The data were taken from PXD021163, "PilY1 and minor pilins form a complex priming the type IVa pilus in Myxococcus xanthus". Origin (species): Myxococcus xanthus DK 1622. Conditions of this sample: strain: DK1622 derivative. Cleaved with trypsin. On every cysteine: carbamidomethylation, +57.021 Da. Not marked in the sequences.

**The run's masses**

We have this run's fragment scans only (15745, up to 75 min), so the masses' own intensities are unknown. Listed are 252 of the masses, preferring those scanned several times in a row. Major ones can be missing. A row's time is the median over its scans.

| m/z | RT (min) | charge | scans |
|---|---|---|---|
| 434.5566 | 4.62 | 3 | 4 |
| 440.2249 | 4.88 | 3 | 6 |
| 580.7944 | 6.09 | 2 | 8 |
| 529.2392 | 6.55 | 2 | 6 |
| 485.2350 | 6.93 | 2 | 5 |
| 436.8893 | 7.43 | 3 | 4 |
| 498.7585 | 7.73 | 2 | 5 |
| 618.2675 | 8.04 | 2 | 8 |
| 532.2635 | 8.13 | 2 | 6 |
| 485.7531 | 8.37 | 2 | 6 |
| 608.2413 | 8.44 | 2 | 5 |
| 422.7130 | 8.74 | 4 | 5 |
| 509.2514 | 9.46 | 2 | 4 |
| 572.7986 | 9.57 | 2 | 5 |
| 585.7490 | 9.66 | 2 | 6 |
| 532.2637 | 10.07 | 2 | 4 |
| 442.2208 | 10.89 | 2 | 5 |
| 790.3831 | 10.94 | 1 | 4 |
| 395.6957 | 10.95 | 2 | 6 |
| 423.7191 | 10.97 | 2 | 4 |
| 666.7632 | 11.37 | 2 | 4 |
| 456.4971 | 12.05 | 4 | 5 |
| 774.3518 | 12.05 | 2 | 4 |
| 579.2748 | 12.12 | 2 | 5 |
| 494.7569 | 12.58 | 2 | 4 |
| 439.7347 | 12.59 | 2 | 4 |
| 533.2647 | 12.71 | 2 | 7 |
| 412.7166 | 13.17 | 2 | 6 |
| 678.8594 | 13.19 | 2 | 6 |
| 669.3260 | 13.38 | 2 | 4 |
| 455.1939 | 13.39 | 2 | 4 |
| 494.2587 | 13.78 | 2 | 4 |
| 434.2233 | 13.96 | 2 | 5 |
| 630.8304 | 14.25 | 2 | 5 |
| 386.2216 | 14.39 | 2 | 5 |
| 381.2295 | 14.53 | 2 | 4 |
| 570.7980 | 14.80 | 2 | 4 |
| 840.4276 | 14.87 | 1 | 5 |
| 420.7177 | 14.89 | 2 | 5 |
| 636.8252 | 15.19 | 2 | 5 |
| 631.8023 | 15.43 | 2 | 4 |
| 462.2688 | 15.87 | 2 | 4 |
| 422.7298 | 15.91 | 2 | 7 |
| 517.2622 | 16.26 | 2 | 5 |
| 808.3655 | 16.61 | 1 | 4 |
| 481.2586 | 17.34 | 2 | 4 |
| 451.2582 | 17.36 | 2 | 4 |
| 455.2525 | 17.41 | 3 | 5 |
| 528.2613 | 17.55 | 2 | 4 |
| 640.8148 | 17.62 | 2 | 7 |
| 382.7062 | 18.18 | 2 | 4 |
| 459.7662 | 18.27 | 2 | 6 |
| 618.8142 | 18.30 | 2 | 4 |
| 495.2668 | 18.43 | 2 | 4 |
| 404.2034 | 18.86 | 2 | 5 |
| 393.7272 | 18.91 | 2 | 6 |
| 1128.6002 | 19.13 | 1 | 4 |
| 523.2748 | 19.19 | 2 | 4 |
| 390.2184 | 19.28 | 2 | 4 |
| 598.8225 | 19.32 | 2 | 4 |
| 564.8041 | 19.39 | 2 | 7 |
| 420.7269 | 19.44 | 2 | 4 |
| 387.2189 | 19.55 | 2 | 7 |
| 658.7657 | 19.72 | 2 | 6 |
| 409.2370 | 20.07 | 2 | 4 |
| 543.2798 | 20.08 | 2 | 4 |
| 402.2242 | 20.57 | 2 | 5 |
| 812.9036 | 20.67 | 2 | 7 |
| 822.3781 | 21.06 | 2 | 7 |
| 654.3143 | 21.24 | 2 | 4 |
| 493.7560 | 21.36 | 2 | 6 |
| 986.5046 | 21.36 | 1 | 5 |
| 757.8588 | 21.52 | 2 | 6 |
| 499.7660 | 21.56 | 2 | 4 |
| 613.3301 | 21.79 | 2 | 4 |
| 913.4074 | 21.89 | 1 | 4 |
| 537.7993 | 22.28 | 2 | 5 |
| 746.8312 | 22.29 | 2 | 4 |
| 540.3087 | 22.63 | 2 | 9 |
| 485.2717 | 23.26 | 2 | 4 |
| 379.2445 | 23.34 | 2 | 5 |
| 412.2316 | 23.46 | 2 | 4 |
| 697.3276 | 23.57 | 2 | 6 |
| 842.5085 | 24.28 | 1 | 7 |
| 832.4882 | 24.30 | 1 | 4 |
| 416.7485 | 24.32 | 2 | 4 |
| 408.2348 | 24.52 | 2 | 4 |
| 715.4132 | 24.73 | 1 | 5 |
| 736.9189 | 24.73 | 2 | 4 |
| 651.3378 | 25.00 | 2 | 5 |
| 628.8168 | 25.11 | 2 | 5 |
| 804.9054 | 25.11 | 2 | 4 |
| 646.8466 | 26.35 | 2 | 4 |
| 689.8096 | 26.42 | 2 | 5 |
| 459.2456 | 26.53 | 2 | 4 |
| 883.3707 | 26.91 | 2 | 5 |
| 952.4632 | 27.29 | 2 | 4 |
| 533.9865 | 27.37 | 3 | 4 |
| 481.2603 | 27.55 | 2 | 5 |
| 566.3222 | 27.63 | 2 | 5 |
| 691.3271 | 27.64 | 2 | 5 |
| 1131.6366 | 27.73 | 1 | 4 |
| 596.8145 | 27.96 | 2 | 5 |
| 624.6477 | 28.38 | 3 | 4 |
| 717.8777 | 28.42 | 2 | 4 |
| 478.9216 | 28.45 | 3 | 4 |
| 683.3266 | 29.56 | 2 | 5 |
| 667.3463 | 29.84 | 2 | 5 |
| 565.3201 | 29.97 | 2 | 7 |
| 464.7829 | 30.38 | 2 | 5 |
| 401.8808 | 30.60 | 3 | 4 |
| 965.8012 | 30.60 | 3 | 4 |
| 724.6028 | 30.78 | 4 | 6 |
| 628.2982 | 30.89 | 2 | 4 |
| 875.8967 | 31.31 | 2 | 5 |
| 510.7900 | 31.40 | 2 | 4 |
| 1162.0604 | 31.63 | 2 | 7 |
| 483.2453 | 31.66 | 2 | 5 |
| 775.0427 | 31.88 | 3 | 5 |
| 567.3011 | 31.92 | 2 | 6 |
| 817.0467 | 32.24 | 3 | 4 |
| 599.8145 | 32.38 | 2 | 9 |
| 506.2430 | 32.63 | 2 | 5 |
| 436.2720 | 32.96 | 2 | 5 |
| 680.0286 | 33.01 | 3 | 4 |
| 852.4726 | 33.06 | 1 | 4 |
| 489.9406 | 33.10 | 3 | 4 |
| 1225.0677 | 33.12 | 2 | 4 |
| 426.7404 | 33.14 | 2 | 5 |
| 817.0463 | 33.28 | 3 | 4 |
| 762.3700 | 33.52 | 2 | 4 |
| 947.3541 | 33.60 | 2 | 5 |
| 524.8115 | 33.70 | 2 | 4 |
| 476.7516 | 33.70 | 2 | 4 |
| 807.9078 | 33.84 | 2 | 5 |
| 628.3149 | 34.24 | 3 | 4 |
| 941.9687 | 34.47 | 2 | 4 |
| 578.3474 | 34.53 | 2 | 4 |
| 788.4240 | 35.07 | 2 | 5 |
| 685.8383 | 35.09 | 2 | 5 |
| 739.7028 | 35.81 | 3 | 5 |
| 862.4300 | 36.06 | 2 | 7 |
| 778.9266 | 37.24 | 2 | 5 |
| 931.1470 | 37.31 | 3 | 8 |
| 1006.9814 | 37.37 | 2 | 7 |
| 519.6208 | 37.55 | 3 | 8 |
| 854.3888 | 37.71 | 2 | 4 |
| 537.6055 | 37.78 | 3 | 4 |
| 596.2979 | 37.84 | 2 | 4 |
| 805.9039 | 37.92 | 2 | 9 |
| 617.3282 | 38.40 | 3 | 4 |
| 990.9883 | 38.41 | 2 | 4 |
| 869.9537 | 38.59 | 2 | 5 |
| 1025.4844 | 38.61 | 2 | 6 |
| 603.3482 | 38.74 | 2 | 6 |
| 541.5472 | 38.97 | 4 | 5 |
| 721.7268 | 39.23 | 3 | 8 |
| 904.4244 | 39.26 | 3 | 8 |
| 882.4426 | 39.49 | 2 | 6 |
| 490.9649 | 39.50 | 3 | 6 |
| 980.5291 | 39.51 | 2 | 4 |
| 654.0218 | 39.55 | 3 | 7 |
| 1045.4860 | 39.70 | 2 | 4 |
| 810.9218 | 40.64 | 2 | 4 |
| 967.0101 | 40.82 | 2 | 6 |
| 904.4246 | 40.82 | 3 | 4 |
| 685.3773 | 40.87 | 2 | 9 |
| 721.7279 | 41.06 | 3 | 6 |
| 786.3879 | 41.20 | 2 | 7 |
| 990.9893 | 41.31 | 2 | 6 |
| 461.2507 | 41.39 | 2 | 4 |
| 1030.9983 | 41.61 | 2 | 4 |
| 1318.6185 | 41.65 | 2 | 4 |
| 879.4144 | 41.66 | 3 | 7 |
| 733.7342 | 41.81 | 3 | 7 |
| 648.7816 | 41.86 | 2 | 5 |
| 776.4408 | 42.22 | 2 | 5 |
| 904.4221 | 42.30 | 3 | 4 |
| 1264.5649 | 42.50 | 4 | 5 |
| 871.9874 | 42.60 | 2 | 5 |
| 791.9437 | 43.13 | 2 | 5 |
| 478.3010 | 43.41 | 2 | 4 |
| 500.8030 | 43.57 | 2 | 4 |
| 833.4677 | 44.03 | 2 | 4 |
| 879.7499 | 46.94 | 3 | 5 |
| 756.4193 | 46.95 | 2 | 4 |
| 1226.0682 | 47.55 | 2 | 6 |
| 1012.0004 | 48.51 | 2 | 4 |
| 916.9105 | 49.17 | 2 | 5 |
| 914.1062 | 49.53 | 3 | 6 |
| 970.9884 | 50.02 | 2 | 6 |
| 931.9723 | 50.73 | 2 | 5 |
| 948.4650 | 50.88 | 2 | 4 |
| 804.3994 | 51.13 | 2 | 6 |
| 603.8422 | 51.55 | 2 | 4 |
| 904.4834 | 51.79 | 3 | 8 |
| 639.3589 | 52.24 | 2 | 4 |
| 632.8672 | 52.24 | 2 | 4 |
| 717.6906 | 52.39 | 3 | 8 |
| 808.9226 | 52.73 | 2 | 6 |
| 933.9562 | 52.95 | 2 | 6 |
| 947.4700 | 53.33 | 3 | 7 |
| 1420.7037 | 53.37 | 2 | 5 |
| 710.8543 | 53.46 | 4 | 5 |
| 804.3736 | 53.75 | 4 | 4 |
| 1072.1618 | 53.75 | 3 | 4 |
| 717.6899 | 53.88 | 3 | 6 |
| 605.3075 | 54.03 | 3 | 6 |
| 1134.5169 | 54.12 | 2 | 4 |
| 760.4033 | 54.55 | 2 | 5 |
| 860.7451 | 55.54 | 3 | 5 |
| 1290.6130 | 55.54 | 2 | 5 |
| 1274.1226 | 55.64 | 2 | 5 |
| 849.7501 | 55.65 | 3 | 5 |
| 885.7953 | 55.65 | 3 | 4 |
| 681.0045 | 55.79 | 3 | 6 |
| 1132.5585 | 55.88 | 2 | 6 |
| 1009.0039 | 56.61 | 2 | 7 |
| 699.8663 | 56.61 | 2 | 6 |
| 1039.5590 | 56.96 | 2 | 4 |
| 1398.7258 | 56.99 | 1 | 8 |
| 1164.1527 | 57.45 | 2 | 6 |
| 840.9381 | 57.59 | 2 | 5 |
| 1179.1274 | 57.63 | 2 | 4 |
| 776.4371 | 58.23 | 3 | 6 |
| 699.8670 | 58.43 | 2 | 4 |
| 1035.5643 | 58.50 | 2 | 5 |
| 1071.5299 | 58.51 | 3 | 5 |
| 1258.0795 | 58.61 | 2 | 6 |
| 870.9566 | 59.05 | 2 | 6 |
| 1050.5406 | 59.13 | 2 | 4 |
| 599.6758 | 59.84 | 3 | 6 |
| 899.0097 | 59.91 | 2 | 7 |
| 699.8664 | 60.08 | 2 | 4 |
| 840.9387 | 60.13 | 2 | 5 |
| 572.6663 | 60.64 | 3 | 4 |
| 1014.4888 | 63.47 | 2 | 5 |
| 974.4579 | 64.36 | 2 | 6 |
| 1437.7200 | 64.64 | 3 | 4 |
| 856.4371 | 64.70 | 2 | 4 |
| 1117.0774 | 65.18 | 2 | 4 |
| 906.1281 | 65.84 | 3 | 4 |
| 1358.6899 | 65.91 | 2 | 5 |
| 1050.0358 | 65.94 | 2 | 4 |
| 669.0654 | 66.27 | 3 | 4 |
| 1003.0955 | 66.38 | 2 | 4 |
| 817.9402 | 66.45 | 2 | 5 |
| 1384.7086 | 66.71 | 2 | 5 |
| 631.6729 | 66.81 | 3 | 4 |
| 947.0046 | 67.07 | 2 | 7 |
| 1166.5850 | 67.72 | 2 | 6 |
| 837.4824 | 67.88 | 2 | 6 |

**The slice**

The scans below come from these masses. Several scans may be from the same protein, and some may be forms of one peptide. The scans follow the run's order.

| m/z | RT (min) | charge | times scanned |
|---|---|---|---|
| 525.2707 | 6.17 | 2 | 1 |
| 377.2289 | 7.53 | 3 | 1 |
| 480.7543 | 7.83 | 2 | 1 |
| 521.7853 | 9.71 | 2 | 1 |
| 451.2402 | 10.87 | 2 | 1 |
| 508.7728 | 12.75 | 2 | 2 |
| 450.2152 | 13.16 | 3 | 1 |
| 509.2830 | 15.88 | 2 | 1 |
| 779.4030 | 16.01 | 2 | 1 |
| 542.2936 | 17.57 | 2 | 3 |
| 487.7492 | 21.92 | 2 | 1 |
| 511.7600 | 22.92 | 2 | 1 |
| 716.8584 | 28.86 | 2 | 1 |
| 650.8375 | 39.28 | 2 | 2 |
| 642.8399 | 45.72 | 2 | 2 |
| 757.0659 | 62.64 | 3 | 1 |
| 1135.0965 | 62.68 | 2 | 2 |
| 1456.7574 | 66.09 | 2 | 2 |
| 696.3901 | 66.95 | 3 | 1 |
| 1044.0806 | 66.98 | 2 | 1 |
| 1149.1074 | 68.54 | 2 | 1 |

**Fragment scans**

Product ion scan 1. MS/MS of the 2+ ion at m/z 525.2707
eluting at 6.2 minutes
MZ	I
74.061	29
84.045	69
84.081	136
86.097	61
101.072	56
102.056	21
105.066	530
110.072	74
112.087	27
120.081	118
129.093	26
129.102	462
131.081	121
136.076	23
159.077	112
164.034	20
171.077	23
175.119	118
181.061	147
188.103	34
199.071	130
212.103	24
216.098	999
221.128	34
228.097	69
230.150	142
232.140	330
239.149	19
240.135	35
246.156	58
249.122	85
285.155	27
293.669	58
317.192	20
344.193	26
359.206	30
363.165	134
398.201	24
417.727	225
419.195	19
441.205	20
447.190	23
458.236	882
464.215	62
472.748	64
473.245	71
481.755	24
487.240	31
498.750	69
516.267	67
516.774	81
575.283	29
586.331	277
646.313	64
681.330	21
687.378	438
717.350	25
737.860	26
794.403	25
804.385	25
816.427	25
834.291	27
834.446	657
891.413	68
Interpretation: SQFTKPEGR (confident)
Source protein: Peptidyl-dipeptidase A (MXAN_3581, Q1D6F2)
Assigned peaks: 175.119 y1, 232.140 y2, 458.236 y4, 586.331 y5, 293.669 y5^2, 687.378 y6, 344.193 y6^2, 834.446 y7, 417.727 y7^2, 481.755 y8^2, 216.098 b2, 363.165 b3, 464.215 b4, 441.205 y4-NH3, 285.155 y5-NH3^2, 472.748 y8-H2O^2, 473.245 y8-NH3^2, 199.071 b2-NH3, 447.190 b4-NH3, 575.283 b5-NH3, 188.103 a2, 516.267 prec-H2O^2, 221.128 int FT-CO, 230.150 int TK, 249.122 int FT, 74.061 immonium T, 84.045 immonium E-H2O, 84.081 immonium K-NH3, 101.072 immonium Q, 102.056 immonium E, 112.087 immonium R-NH3, 120.081 immonium F
Another precursor seems to contribute: SASSAAEEAAR/2 at m/z 525.25, with 159.077 b2, 246.156 y2, 317.192 y3, 646.313 y6, 717.350 y7, 804.385 y8, 891.413 y9

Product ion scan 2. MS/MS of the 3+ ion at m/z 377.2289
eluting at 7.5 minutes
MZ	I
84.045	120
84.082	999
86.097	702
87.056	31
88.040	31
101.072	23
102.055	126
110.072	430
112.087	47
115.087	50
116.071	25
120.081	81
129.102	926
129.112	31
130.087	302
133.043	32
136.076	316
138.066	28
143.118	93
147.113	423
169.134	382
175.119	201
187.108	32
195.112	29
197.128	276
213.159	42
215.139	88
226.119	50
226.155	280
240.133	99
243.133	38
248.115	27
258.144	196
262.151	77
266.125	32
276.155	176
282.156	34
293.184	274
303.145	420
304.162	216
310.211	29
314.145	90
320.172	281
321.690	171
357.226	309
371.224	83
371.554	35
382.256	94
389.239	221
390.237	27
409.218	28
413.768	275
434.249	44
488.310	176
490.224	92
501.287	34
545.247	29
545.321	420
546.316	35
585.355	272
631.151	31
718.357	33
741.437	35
Interpretation: YRPKPVIEK (confident)
Source protein: Uncharacterized protein (MXAN_2526, Q1D9C8)
Assigned peaks: 147.113 y1, 276.155 y2, 389.239 y3, 488.310 y4, 585.355 y5, 293.184 y5^2, 320.172 b2, 545.321 b4, 321.690 b5^2, 741.437 b6, 371.224 b6^2, 129.102 y1-H2O, 130.087 y1-NH3, 258.144 y2-H2O, 303.145 b2-NH3, 371.554 prec-NH3^3, 169.134 int PV-CO, 197.128 int PV, 213.159 int VI, 215.139 int IE-CO, 226.155 int PK, 243.133 int IE, 310.211 int PVI, 382.256 int RPK, 84.045 immonium E-H2O, 84.082 immonium K-NH3, 86.097 immonium L/I, 102.055 immonium E, 112.087 immonium R-NH3, 129.112 immonium R, 136.076 immonium Y

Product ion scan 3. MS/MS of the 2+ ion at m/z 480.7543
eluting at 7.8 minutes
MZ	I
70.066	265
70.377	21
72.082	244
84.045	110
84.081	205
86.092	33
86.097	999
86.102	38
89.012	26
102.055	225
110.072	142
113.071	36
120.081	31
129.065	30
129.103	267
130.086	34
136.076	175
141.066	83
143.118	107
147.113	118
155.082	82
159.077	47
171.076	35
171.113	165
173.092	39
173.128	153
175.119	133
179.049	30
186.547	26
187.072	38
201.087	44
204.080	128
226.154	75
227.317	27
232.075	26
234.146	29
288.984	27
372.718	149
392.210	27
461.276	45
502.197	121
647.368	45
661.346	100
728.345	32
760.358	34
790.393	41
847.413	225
Interpretation: LGEAESQVK (confident)
Source protein: Uncharacterized protein (MXAN_5727, Q1D0F8)
Assigned peaks: 147.113 y1, 461.276 y4, 661.346 y6, 790.393 y7, 847.413 y8, 171.113 b2, 129.103 y1-H2O, 130.086 y1-NH3, 143.118 a2, 159.077 int GE-CO, 173.092 int EA-CO, 187.072 int GE, 201.087 int EA, 72.082 immonium V, 84.045 immonium E-H2O, 84.081 immonium K-NH3, 86.097 immonium L/I, 102.055 immonium E

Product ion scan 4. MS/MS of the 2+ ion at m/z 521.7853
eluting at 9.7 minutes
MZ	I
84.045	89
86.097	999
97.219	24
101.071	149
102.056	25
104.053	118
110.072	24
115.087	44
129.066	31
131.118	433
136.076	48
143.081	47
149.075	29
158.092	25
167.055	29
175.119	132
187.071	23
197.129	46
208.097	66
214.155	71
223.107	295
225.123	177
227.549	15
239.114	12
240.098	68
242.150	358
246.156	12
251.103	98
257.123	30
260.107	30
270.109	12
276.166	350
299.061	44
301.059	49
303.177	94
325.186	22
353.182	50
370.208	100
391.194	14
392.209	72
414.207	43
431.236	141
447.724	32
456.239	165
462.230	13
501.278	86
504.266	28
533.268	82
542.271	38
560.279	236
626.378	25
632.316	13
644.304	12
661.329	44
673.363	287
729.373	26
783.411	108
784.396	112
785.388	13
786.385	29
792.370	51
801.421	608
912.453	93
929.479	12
Interpretation: LQQIEQGAR (confident)
Source protein: Lipoprotein (MXAN_2837, Q1D8H5)
Assigned peaks: 175.119 y1, 246.156 y2, 303.177 y3, 431.236 y4, 560.279 y5, 673.363 y6, 801.421 y7, 929.479 y8, 242.150 b2, 370.208 b3, 158.092 y1-NH3, 414.207 y4-NH3, 542.271 y5-H2O, 783.411 y7-H2O, 784.396 y7-NH3, 392.209 y7-H2O^2, 912.453 y8-NH3, 456.239 y8-H2O^2, 225.123 b2-NH3, 353.182 b3-NH3, 214.155 a2, 129.066 int GA, 257.123 int QQ, 84.045 immonium E-H2O, 86.097 immonium L/I, 101.071 immonium Q, 102.056 immonium E

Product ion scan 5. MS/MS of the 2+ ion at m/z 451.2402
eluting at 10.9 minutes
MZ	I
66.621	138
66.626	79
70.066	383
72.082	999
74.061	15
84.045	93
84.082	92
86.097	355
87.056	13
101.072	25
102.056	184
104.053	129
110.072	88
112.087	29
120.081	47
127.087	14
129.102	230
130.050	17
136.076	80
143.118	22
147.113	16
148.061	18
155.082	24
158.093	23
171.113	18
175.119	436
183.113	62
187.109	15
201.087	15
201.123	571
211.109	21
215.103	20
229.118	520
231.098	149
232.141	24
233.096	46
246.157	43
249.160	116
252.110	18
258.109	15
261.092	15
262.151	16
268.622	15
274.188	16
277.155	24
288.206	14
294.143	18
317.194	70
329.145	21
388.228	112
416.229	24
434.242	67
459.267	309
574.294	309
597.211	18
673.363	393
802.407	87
Interpretation: VEVDAAAAR (confident)
Source protein: Cell division protein FtsK (MXAN_5187, Q1D1Y3)
Assigned peaks: 175.119 y1, 246.157 y2, 317.194 y3, 388.228 y4, 459.267 y5, 574.294 y6, 673.363 y7, 802.407 y8, 229.118 b2, 158.093 y1-NH3, 211.109 b2-H2O, 201.123 a2, 187.109 int VD-CO, 215.103 int VD, 258.109 int DAA, 329.145 int DAAA, 72.082 immonium V, 84.045 immonium E-H2O, 102.056 immonium E, 112.087 immonium R-NH3

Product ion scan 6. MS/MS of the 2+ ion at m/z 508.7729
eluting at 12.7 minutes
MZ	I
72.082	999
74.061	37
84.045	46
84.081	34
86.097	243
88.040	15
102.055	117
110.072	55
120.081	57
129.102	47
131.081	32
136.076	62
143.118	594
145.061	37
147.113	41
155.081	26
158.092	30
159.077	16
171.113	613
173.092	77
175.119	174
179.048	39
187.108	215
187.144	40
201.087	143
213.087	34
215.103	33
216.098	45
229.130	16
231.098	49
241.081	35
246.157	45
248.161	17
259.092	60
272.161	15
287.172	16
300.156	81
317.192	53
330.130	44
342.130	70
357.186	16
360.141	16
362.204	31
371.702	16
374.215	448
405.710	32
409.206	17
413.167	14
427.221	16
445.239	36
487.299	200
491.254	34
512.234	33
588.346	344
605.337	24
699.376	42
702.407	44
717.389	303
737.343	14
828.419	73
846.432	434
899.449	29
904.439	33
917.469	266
Interpretation: VAEETLGAAR (confident)
Source protein: Frizzy aggregation protein FrzCD (frzCD, P43500)
Assigned peaks: 175.119 y1, 246.157 y2, 317.192 y3, 374.215 y4, 487.299 y5, 588.346 y6, 717.389 y7, 846.432 y8, 917.469 y9, 171.113 b2, 300.156 b3, 158.092 y1-NH3, 229.130 y2-NH3, 357.186 y4-NH3, 699.376 y7-H2O, 828.419 y8-H2O, 512.234 b5-H2O, 143.118 a2, 272.161 a3, 173.092 int AE-CO, 201.087 int AE, 213.087 int ET-H2O, 231.098 int ET, 241.081 int EE-H2O, 259.092 int EE, 330.130 int AEE, 342.130 int EET-H2O, 360.141 int EET, 72.082 immonium V, 74.061 immonium T, 84.045 immonium E-H2O, 86.097 immonium L/I, 102.055 immonium E

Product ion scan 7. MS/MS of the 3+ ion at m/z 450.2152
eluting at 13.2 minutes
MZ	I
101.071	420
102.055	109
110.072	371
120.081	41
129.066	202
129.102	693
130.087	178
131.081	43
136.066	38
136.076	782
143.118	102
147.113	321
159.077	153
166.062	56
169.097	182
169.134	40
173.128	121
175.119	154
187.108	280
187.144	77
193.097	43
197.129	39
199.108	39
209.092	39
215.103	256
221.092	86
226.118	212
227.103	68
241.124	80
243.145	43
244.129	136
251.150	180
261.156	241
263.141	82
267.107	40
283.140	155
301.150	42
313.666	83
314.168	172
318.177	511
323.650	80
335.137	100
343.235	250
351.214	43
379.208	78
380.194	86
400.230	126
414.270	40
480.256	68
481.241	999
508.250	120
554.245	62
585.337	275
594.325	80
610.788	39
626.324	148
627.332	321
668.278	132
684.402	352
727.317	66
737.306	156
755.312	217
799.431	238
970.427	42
Interpretation: GALHECSIYGNK (confident)
Source protein: Peptidyl-dipeptidase A (MXAN_3581, Q1D6F2)
Assigned peaks: 147.113 y1, 261.156 y2, 131.081 y2^2, 318.177 y3, 481.241 y4, 241.124 y4^2, 594.325 y5, 970.427 y8, 554.245 y9^2, 610.788 y10^2, 129.066 b2, 379.208 b4, 508.250 b5, 668.278 b6, 755.312 b7, 129.102 y1-H2O, 130.087 y1-NH3, 243.145 y2-H2O, 244.129 y2-NH3, 301.150 y3-NH3, 737.306 b7-H2O, 101.071 a2, 351.214 a4, 480.256 a5, 727.317 a7, 193.097 int YG-CO, 221.092 int YG, 251.150 int LH, 267.107 int HE, 335.137 int YGN, 380.194 int LHE, 102.055 immonium E, 110.072 immonium H, 136.076 immonium Y
Another precursor seems to contribute: VDVGNAPVK/2 at m/z 449.75, with 215.103 b2, 314.168 b3, 343.235 y3, 414.270 y4, 585.337 y6, 684.402 y7, 799.431 y8

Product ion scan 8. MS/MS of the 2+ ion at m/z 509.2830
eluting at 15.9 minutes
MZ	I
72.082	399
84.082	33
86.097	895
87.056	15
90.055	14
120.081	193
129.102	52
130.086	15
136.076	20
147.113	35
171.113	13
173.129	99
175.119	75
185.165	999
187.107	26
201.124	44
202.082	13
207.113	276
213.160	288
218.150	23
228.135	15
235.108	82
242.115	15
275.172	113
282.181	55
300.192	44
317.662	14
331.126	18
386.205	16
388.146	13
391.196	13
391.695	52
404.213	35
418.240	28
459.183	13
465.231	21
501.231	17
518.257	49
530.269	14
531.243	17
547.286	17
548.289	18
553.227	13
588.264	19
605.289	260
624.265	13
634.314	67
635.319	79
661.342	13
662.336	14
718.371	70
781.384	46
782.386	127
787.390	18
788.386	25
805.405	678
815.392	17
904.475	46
Interpretation: LVSISNEGAK (possible) or LVSLSNEGAK (possible)
Mass alone cannot separate the I and L versions.
Source protein: Peptidyl-dipeptidase A (MXAN_3581, Q1D6F2)
Assigned peaks (best match): 147.113 y1, 218.150 y2, 275.172 y3, 404.213 y4, 518.257 y5, 605.289 y6, 718.371 y7, 805.405 y8, 904.475 y9, 213.160 b2, 300.192 b3, 129.102 y1-H2O, 130.086 y1-NH3, 201.124 y2-NH3, 386.205 y4-H2O, 501.231 y5-NH3, 588.264 y6-NH3, 787.390 y8-H2O, 788.386 y8-NH3, 282.181 b3-H2O, 185.165 a2, 187.107 int VS, 202.082 int SN, 331.126 int SNE, 388.146 int SNEG, 72.082 immonium V, 84.082 immonium K-NH3, 86.097 immonium L/I, 87.056 immonium N
Another precursor seems to contribute: SFFSEKDR/2 at m/z 508.25, with 175.119 y1, 235.108 b2, 418.240 y3, 547.286 y4, 634.314 y5, 781.384 y6

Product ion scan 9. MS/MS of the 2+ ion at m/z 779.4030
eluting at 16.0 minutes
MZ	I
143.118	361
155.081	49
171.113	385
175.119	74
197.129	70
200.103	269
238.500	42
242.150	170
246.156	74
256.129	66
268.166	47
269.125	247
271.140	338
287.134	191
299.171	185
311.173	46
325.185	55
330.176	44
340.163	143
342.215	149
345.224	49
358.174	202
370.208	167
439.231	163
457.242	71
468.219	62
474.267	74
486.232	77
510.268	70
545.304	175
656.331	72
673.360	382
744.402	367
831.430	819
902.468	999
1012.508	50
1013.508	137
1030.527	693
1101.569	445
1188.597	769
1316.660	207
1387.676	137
Interpretation: AVAGASAQASAGAAEVAR (confident)
Source protein: Cell division protein FtsK (MXAN_5187, Q1D1Y3)
Assigned peaks: 175.119 y1, 246.156 y2, 345.224 y3, 474.267 y4, 545.304 y5, 673.360 y7, 744.402 y8, 831.430 y9, 902.468 y10, 1030.527 y11, 1101.569 y12, 1188.597 y13, 1316.660 y15, 171.113 b2, 242.150 b3, 299.171 b4, 370.208 b5, 457.242 b6, 656.331 b8, 1013.508 b13, 1012.508 y11-H2O, 439.231 b6-H2O, 510.268 b7-H2O, 143.118 a2, 342.215 a5, 200.103 int AQ, 269.125 int SAQ-H2O, 271.140 int AQA, 287.134 int SAQ, 358.174 int ASAQ

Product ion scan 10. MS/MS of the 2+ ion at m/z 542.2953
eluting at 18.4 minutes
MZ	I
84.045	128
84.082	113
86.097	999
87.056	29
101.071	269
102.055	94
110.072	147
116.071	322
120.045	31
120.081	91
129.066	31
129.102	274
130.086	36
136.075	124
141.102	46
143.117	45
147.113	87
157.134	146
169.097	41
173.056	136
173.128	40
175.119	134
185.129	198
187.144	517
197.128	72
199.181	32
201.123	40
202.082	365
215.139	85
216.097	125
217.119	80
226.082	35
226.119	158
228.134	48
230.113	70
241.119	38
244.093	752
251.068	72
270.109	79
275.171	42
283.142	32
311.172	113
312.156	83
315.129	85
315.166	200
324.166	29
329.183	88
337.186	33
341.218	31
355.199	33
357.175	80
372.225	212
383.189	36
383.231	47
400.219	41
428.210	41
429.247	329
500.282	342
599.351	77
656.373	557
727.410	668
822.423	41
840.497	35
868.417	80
Interpretation: GDALAGVAGPQK (confident)
Source protein: Cell division protein FtsK (MXAN_5187, Q1D1Y3)
Assigned peaks: 147.113 y1, 275.171 y2, 372.225 y3, 429.247 y4, 500.282 y5, 599.351 y6, 656.373 y7, 727.410 y8, 840.497 y9, 173.056 b2, 244.093 b3, 357.175 b4, 428.210 b5, 129.102 y1-H2O, 130.086 y1-NH3, 355.199 y3-NH3, 226.082 b3-H2O, 216.097 a3, 329.183 a4, 400.219 a5, 129.066 int AG, 157.134 int AL-CO, 185.129 int AL, 226.119 int PQ, 228.134 int AGV, 283.142 int GPQ, 341.218 int LAGV, 84.045 immonium Q-NH3, 84.082 immonium K-NH3, 86.097 immonium L/I, 101.071 immonium Q

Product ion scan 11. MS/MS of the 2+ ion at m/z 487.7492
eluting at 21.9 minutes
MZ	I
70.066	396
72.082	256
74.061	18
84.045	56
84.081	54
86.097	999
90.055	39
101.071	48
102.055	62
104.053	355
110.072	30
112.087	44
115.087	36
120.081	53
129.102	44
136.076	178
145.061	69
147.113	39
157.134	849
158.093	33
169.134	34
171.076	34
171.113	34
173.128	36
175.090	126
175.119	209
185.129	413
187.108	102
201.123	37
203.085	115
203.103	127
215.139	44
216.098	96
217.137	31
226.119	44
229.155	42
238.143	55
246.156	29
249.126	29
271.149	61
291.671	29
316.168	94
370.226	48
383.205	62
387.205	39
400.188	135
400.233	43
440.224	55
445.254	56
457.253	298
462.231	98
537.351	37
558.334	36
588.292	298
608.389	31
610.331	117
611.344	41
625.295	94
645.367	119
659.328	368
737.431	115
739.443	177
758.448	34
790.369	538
Interpretation: AIMAMGPQR (confident)
Source protein: Kinase, pfkB family (MXAN_3720, Q1D617)
Assigned peaks: 175.119 y1, 400.233 y3, 457.253 y4, 588.292 y5, 659.328 y6, 790.369 y7, 185.129 b2, 316.168 b3, 387.205 b4, 158.093 y1-NH3, 383.205 y3-NH3, 440.224 y4-NH3, 157.134 a2, 175.090 int MA-CO, 203.085 int MA, 226.119 int PQ, 70.066 immonium P, 84.045 immonium Q-NH3, 86.097 immonium L/I, 101.071 immonium Q, 104.053 immonium M, 112.087 immonium R-NH3

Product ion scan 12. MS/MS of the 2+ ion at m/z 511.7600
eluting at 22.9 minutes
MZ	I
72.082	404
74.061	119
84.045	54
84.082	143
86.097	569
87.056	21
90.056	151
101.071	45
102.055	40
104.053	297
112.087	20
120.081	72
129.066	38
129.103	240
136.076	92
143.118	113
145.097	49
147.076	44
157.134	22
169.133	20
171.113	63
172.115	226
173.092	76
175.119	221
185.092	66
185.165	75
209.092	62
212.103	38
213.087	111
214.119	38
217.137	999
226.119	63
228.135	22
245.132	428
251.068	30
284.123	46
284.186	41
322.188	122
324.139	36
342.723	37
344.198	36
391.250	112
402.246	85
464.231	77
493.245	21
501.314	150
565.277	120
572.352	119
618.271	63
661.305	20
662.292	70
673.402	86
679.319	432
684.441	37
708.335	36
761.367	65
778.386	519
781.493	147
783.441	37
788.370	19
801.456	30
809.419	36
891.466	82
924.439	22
Interpretation: MLVNTGTMR (confident)
Source protein: Uncharacterized protein (MXAN_2526, Q1D9C8)
Assigned peaks: 175.119 y1, 464.231 y4, 565.277 y5, 679.319 y6, 778.386 y7, 891.466 y8, 245.132 b2, 344.198 b3, 661.305 y6-H2O, 662.292 y6-NH3, 761.367 y7-NH3, 217.137 a2, 214.119 int VN, 72.082 immonium V, 74.061 immonium T, 86.097 immonium L/I, 87.056 immonium N, 104.053 immonium M, 112.087 immonium R-NH3
Another precursor seems to contribute: SSDKEALGATAVNIR/3 at m/z 511.28, with 402.246 y3, 501.314 y4, 572.352 y5, 618.271 b6, 673.402 y6, 801.456 y8

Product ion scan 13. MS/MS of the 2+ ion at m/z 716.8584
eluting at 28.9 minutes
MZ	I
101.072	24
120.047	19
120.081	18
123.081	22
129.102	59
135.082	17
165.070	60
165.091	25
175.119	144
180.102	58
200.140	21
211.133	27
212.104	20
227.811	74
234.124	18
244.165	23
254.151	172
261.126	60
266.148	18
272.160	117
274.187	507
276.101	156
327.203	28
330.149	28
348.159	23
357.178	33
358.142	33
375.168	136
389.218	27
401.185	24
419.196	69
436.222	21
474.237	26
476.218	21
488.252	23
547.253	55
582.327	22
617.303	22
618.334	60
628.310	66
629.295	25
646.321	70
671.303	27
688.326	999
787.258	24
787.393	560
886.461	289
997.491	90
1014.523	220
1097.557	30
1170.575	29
Interpretation: ASLM(ox)QVVPSDDVR (confident)
Source protein: Outer membrane beta-barrel domain-containing protein (MXAN_2539, Q1D9B5)
Assigned peaks: 175.119 y1, 274.187 y2, 389.218 y3, 688.326 y6, 787.393 y7, 886.461 y8, 1014.523 y9, 272.160 b3, 419.196 b4, 547.253 b5, 646.321 b6, 671.303 y6-NH3, 997.491 y9-NH3, 1097.557 y10-CH4SO, 254.151 b3-H2O, 401.185 b4-H2O, 582.327 b6-CH4SO, 628.310 b6-H2O, 629.295 b6-NH3, 244.165 a3, 261.126 int LM(ox), 276.101 int M(ox)Q, 327.203 int QVV, 330.149 int SLM(ox)-H2O, 348.159 int SLM(ox), 375.168 int M(ox)QV, 474.237 int M(ox)QVV, 476.218 int SLM(ox)Q, 488.252 int LM(ox)QV, 101.072 immonium Q

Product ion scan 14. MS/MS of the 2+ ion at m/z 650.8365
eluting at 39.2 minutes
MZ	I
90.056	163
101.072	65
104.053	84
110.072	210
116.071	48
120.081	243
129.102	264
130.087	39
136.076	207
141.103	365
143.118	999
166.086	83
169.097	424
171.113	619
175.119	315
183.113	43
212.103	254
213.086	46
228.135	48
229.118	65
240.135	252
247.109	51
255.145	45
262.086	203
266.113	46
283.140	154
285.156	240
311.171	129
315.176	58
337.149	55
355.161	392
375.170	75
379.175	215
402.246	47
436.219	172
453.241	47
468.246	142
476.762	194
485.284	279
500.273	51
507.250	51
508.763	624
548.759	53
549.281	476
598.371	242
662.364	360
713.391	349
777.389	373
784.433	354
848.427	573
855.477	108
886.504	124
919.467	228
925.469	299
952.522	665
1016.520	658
Interpretation: GLNPAADLGLGM(ox)R (confident)
Source protein: Outer membrane beta-barrel domain-containing protein (MXAN_2539, Q1D9B5)
Assigned peaks: 175.119 y1, 379.175 y3, 549.281 y5, 662.364 y6, 777.389 y7, 848.427 y8, 919.467 y9, 1016.520 y10, 508.763 y10^2, 171.113 b2, 285.156 b3, 453.241 b5, 315.176 y3-CH4SO, 485.284 y5-CH4SO, 598.371 y6-CH4SO, 713.391 y7-CH4SO, 784.433 y8-CH4SO, 952.522 y10-CH4SO, 476.762 y10-CH4SO^2, 436.219 b5-NH3, 507.250 b6-NH3, 143.118 a2, 141.103 int PA-CO, 169.097 int PA, 212.103 int NP, 228.135 int LN, 229.118 int DL, 240.135 int PAA, 283.140 int NPA, 355.161 int PAAD, 375.170 int GLGM(ox), 468.246 int PAADL, 104.053 immonium M

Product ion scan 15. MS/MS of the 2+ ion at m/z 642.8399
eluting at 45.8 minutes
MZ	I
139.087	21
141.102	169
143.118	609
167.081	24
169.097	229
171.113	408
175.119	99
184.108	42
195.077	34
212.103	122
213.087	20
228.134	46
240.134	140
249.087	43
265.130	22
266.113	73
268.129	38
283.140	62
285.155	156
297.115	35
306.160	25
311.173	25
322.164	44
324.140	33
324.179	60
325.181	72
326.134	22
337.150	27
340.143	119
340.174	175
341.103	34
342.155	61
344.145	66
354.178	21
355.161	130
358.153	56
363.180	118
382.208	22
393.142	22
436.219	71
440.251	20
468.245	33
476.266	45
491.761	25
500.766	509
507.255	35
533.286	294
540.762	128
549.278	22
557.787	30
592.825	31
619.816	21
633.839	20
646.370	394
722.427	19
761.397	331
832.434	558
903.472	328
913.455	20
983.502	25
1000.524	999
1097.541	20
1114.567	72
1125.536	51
Against scan 14, this peptide measures about 15.99 Da lighter. Shared peaks include that scan's b2, b3 and y1. Shifted by that mass: that scan's y3 to 363.180, y5 to 533.286, y6 to 646.370, y7 to 761.397, y8 to 832.434.
Interpretation: GLNPAADLGLGMR (confident)
Source protein: Outer membrane beta-barrel domain-containing protein (MXAN_2539, Q1D9B5)
Assigned peaks: 175.119 y1, 306.160 y2, 363.180 y3, 476.266 y4, 533.286 y5, 646.370 y6, 761.397 y7, 832.434 y8, 903.472 y9, 1000.524 y10, 500.766 y10^2, 1114.567 y11, 557.787 y11^2, 171.113 b2, 285.155 b3, 382.208 b4, 983.502 y10-NH3, 491.761 y10-H2O^2, 1097.541 y11-NH3, 549.278 y11-NH3^2, 268.129 b3-NH3, 436.219 b5-NH3, 507.255 b6-NH3, 143.118 a2, 633.839 prec-H2O^2, 141.102 int PA-CO, 169.097 int PA, 184.108 int NP-CO, 212.103 int NP, 228.134 int LN, 240.134 int PAA, 283.140 int NPA, 354.178 int NPAA, 355.161 int PAAD, 468.245 int PAADL

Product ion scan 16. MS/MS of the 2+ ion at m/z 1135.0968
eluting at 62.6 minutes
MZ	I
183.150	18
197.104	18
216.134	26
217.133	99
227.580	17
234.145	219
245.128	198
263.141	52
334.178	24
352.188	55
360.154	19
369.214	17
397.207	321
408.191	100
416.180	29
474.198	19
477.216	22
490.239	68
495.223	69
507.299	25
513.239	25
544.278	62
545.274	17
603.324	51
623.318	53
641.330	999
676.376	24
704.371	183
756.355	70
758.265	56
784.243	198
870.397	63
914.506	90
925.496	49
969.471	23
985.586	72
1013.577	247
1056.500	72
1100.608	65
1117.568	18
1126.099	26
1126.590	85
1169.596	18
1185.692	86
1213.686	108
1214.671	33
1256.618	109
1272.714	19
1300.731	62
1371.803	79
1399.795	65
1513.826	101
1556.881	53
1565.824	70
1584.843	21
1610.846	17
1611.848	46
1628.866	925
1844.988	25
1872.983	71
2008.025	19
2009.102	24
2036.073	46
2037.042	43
Interpretation: GRFELTPLVSLSVNDPFYSK (confident)
Source protein: Outer membrane beta-barrel domain-containing protein (MXAN_2539, Q1D9B5)
Assigned peaks: 234.145 y2, 397.207 y3, 544.278 y4, 641.330 y5, 756.355 y6, 870.397 y7, 969.471 y8, 1056.500 y9, 1169.596 y10, 1256.618 y11, 1565.824 y14, 490.239 b4, 603.324 b5, 704.371 b6, 914.506 b8, 1013.577 b9, 1100.608 b10, 1213.686 b11, 1300.731 b12, 1399.795 b13, 1513.826 b14, 1628.866 b15, 1872.983 b17, 2036.073 b18, 216.134 y2-H2O, 623.318 y5-H2O, 197.104 b2-NH3, 1610.846 b15-H2O, 1611.848 b15-NH3, 676.376 a6, 985.586 a9, 1185.692 a11, 1371.803 a13, 1844.988 a17, 1126.099 prec-H2O^2, 1126.590 prec-NH3^2, 217.133 int PF-CO, 245.128 int PF, 360.154 int DPF, 408.191 int PFY, 416.180 int SVND, 474.198 int NDPF, 495.223 int PFYS

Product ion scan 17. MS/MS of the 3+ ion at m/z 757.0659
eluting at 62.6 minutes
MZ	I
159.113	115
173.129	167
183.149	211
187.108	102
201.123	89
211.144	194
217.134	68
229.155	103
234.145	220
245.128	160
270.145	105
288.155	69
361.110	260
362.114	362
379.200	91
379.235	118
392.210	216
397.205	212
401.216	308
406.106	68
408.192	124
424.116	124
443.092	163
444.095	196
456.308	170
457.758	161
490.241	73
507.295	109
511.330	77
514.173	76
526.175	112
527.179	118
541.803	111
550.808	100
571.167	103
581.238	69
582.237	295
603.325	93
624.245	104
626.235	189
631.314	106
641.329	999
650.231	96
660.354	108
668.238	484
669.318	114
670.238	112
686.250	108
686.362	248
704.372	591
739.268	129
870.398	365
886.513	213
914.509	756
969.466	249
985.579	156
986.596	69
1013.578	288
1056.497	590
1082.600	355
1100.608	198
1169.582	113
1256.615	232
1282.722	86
Same neutral mass as scan 16, in a different charge state and at about the same time. Shared peaks include that scan's y2, y3, y5, y7, y8, y9, y10 and y11.
Interpretation: GRFELTPLVSLSVNDPFYSK (confident)
Source protein: Outer membrane beta-barrel domain-containing protein (MXAN_2539, Q1D9B5)
Assigned peaks: 234.145 y2, 397.205 y3, 641.329 y5, 870.398 y7, 969.466 y8, 1056.497 y9, 1169.582 y10, 1256.615 y11, 490.241 b4, 603.325 b5, 704.372 b6, 401.216 b7^2, 914.509 b8, 457.758 b8^2, 1013.578 b9, 507.295 b9^2, 1100.608 b10, 550.808 b10^2, 379.200 y3-H2O, 686.362 b6-H2O, 392.210 b7-H2O^2, 1082.600 b10-H2O, 541.803 b10-H2O^2, 1282.722 b12-H2O, 886.513 a8, 985.579 a9, 159.113 int VS-CO, 173.129 int SL-CO, 183.149 int PL-CO, 187.108 int VS, 201.123 int SL, 211.144 int PL, 217.134 int PF-CO, 245.128 int PF, 270.145 int SLS-H2O, 288.155 int SLS, 408.192 int PFY

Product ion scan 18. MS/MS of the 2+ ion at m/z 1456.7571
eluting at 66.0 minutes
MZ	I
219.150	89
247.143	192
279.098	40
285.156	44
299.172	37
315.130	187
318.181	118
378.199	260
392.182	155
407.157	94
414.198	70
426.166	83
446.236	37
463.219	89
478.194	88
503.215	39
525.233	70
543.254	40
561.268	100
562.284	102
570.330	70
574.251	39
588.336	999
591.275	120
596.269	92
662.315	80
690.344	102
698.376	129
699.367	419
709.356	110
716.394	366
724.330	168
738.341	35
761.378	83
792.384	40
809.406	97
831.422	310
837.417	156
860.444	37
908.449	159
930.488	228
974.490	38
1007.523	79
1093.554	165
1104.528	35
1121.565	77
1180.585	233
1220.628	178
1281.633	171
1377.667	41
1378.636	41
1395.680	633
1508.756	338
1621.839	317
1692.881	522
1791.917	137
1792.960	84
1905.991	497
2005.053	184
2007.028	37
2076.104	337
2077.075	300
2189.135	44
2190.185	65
Interpretation: FVAQDYIAVNVALINTSYVDQPLGSSK (confident)
Source protein: Outer membrane beta-barrel domain-containing protein (MXAN_2539, Q1D9B5)
Assigned peaks: 378.199 y4, 588.336 y6, 716.394 y7, 831.422 y8, 930.488 y9, 1093.554 y10, 1180.585 y11, 1281.633 y12, 1395.680 y13, 1508.756 y14, 1621.839 y15, 1692.881 y16, 1905.991 y18, 2005.053 y19, 2076.104 y20, 247.143 b2, 318.181 b3, 446.236 b4, 561.268 b5, 724.330 b6, 837.417 b7, 908.449 b8, 1007.523 b9, 1121.565 b10, 1220.628 b11, 570.330 y6-H2O, 698.376 y7-H2O, 699.367 y7-NH3, 1377.667 y13-H2O, 1378.636 y13-NH3, 543.254 b5-H2O, 1104.528 b10-NH3, 219.150 a2, 279.098 int DY, 285.156 int AVN, 299.172 int VAQ, 315.130 int AQD, 392.182 int DYI, 407.157 int QDY, 414.198 int VAQD, 463.219 int DYIA, 478.194 int AQDY

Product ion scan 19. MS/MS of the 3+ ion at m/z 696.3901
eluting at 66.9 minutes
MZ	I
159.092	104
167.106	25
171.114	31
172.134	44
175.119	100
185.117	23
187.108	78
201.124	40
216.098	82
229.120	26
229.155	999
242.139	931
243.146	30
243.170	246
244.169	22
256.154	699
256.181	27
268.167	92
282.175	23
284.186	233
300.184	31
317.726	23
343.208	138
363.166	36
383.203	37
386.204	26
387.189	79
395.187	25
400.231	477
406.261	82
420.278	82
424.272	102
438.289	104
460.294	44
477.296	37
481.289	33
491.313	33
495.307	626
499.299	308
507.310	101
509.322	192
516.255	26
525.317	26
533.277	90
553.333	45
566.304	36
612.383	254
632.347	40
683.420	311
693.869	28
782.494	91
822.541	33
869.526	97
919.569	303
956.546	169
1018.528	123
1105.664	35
Interpretation: AVSQFVSLADISSVALVGPAR (confident)
Source protein: Lipoprotein (MXAN_2837, Q1D8H5)
Assigned peaks: 175.119 y1, 343.208 y3, 400.231 y4, 499.299 y5, 612.383 y6, 683.420 y7, 782.494 y8, 869.526 y9, 956.546 y10, 171.114 b2, 386.204 b4, 533.277 b5, 632.347 b6, 1018.528 b10, 383.203 y4-NH3, 516.255 b5-NH3, 363.166 int SQF, 387.189 int SLAD

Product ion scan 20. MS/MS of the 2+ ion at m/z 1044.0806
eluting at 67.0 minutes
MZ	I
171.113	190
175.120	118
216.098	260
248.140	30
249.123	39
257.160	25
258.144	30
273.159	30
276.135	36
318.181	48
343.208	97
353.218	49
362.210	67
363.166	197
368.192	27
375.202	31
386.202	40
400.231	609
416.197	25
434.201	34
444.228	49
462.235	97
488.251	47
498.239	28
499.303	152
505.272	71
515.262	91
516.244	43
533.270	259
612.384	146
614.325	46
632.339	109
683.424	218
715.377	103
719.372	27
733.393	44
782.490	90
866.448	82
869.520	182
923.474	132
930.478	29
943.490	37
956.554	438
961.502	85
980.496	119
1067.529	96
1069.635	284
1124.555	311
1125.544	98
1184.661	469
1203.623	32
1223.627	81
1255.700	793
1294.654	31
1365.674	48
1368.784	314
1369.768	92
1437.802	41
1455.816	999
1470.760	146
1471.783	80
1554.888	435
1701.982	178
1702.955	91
The same neutral mass as scan 19, at another charge and at about the same time. Recurring here: scan 19's y3, y4, y5, y6, y7, y8, y9 and y10.
Interpretation: AVSQFVSLADISSVALVGPAR (confident)
Source protein: Lipoprotein (MXAN_2837, Q1D8H5)
Assigned peaks: 175.120 y1, 343.208 y3, 400.231 y4, 499.303 y5, 612.384 y6, 683.424 y7, 782.490 y8, 869.520 y9, 956.554 y10, 1069.635 y11, 1184.661 y12, 1255.700 y13, 1368.784 y14, 1455.816 y15, 1554.888 y16, 171.113 b2, 258.144 b3, 386.202 b4, 533.270 b5, 632.339 b6, 719.372 b7, 1437.802 y15-H2O, 368.192 b4-H2O, 515.262 b5-H2O, 516.244 b5-NH3, 614.325 b6-H2O, 216.098 int SQ, 248.140 int QF-CO, 276.135 int QF, 363.166 int SQF, 375.202 int QFV, 462.235 int VSQF

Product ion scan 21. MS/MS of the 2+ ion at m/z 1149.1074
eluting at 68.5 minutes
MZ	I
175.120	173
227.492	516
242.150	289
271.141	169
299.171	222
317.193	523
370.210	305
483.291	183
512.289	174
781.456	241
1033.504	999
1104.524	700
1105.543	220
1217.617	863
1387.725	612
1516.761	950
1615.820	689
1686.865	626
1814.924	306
Interpretation: LGAVAAQAVEGILAGVQETSDAAR (probable)
Source protein: Frizzy aggregation protein FrzCD (frzCD, P43500)
Assigned peaks: 175.120 y1, 317.193 y3, 1033.504 y10, 1104.524 y11, 1217.617 y12, 1387.725 y14, 1516.761 y15, 1615.820 y16, 1686.865 y17, 1814.924 y18, 242.150 b3, 483.291 b6, 781.456 b9, 271.141 int AAQ, 299.171 int QAV, 370.210 int VAAQ

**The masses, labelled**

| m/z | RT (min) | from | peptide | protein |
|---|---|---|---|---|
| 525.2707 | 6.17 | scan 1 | SQFTKPEGR | Peptidyl-dipeptidase A (Q1D6F2) |
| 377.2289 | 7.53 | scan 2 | YRPKPVIEK | Uncharacterized protein (Q1D9C8) |
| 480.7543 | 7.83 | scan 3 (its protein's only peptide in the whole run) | LGEAESQVK | Uncharacterized protein (Q1D0F8) (rests on one peptide) |
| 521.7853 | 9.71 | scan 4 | LQQIEQGAR | Lipoprotein (Q1D8H5) |
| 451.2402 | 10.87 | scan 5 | VEVDAAAAR | Cell division protein FtsK (Q1D1Y3) |
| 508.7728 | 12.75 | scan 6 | VAEETLGAAR | frzCD |
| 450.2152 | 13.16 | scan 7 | GALHECSIYGNK | Peptidyl-dipeptidase A (Q1D6F2) |
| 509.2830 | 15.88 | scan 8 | LVSISNEGAK (I or L uncertain) | Peptidyl-dipeptidase A (Q1D6F2) |
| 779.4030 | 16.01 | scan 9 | AVAGASAQASAGAAEVAR | Cell division protein FtsK (Q1D1Y3) |
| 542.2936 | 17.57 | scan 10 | GDALAGVAGPQK | Cell division protein FtsK (Q1D1Y3) |
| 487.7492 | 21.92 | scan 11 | AIMAMGPQR | Kinase, pfkB family (Q1D617) |
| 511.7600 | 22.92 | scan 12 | MLVNTGTMR | Uncharacterized protein (Q1D9C8) |
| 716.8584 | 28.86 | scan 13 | ASLM(ox)QVVPSDDVR | Outer membrane beta-barrel domain-containing protein (Q1D9B5) |
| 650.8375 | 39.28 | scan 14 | GLNPAADLGLGM(ox)R | Outer membrane beta-barrel domain-containing protein (Q1D9B5) |
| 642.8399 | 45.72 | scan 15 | GLNPAADLGLGMR | Outer membrane beta-barrel domain-containing protein (Q1D9B5) |
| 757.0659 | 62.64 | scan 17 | GRFELTPLVSLSVNDPFYSK | Outer membrane beta-barrel domain-containing protein (Q1D9B5) |
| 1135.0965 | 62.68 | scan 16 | GRFELTPLVSLSVNDPFYSK | Outer membrane beta-barrel domain-containing protein (Q1D9B5) |
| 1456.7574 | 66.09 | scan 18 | FVAQDYIAVNVALINTSYVDQPLGSSK | Outer membrane beta-barrel domain-containing protein (Q1D9B5) |
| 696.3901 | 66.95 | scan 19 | AVSQFVSLADISSVALVGPAR | Lipoprotein (Q1D8H5) |
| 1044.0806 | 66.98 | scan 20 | AVSQFVSLADISSVALVGPAR | Lipoprotein (Q1D8H5) |
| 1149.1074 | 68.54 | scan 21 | LGAVAAQAVEGILAGVQETSDAAR | frzCD |

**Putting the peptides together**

- Scans 1, 7 and 8: 3 peptides of Peptidyl-dipeptidase A (MXAN_3581, Q1D6F2). These scans cover residues 210-219, 351-359 and 555-566 of its 624 residues.
- Scans 2 and 12: 2 peptides of Uncharacterized protein (MXAN_2526, Q1D9C8). These scans cover residues 57-65 and 105-113 of its 175 residues.
- Scans 4, 19 and 20: 2 peptides of Lipoprotein (MXAN_2837, Q1D8H5). These scans cover residues 81-110 of its 338 residues.
- Scans 5, 9 and 10: 3 peptides of Cell division protein FtsK (MXAN_5187, Q1D1Y3). These scans cover residues 78-95, 142-150 and 268-279 of its 742 residues.
- Scans 6 and 21: 2 peptides of Frizzy aggregation protein FrzCD (frzCD, P43500). These scans cover residues 200-209 and 333-356 of its 417 residues.
- Scans 13, 14, 15, 16, 17 and 18: 4 peptides of Outer membrane beta-barrel domain-containing protein (MXAN_2539, Q1D9B5). These scans cover residues 94-113, 134-146 and 209-248 of its 275 residues.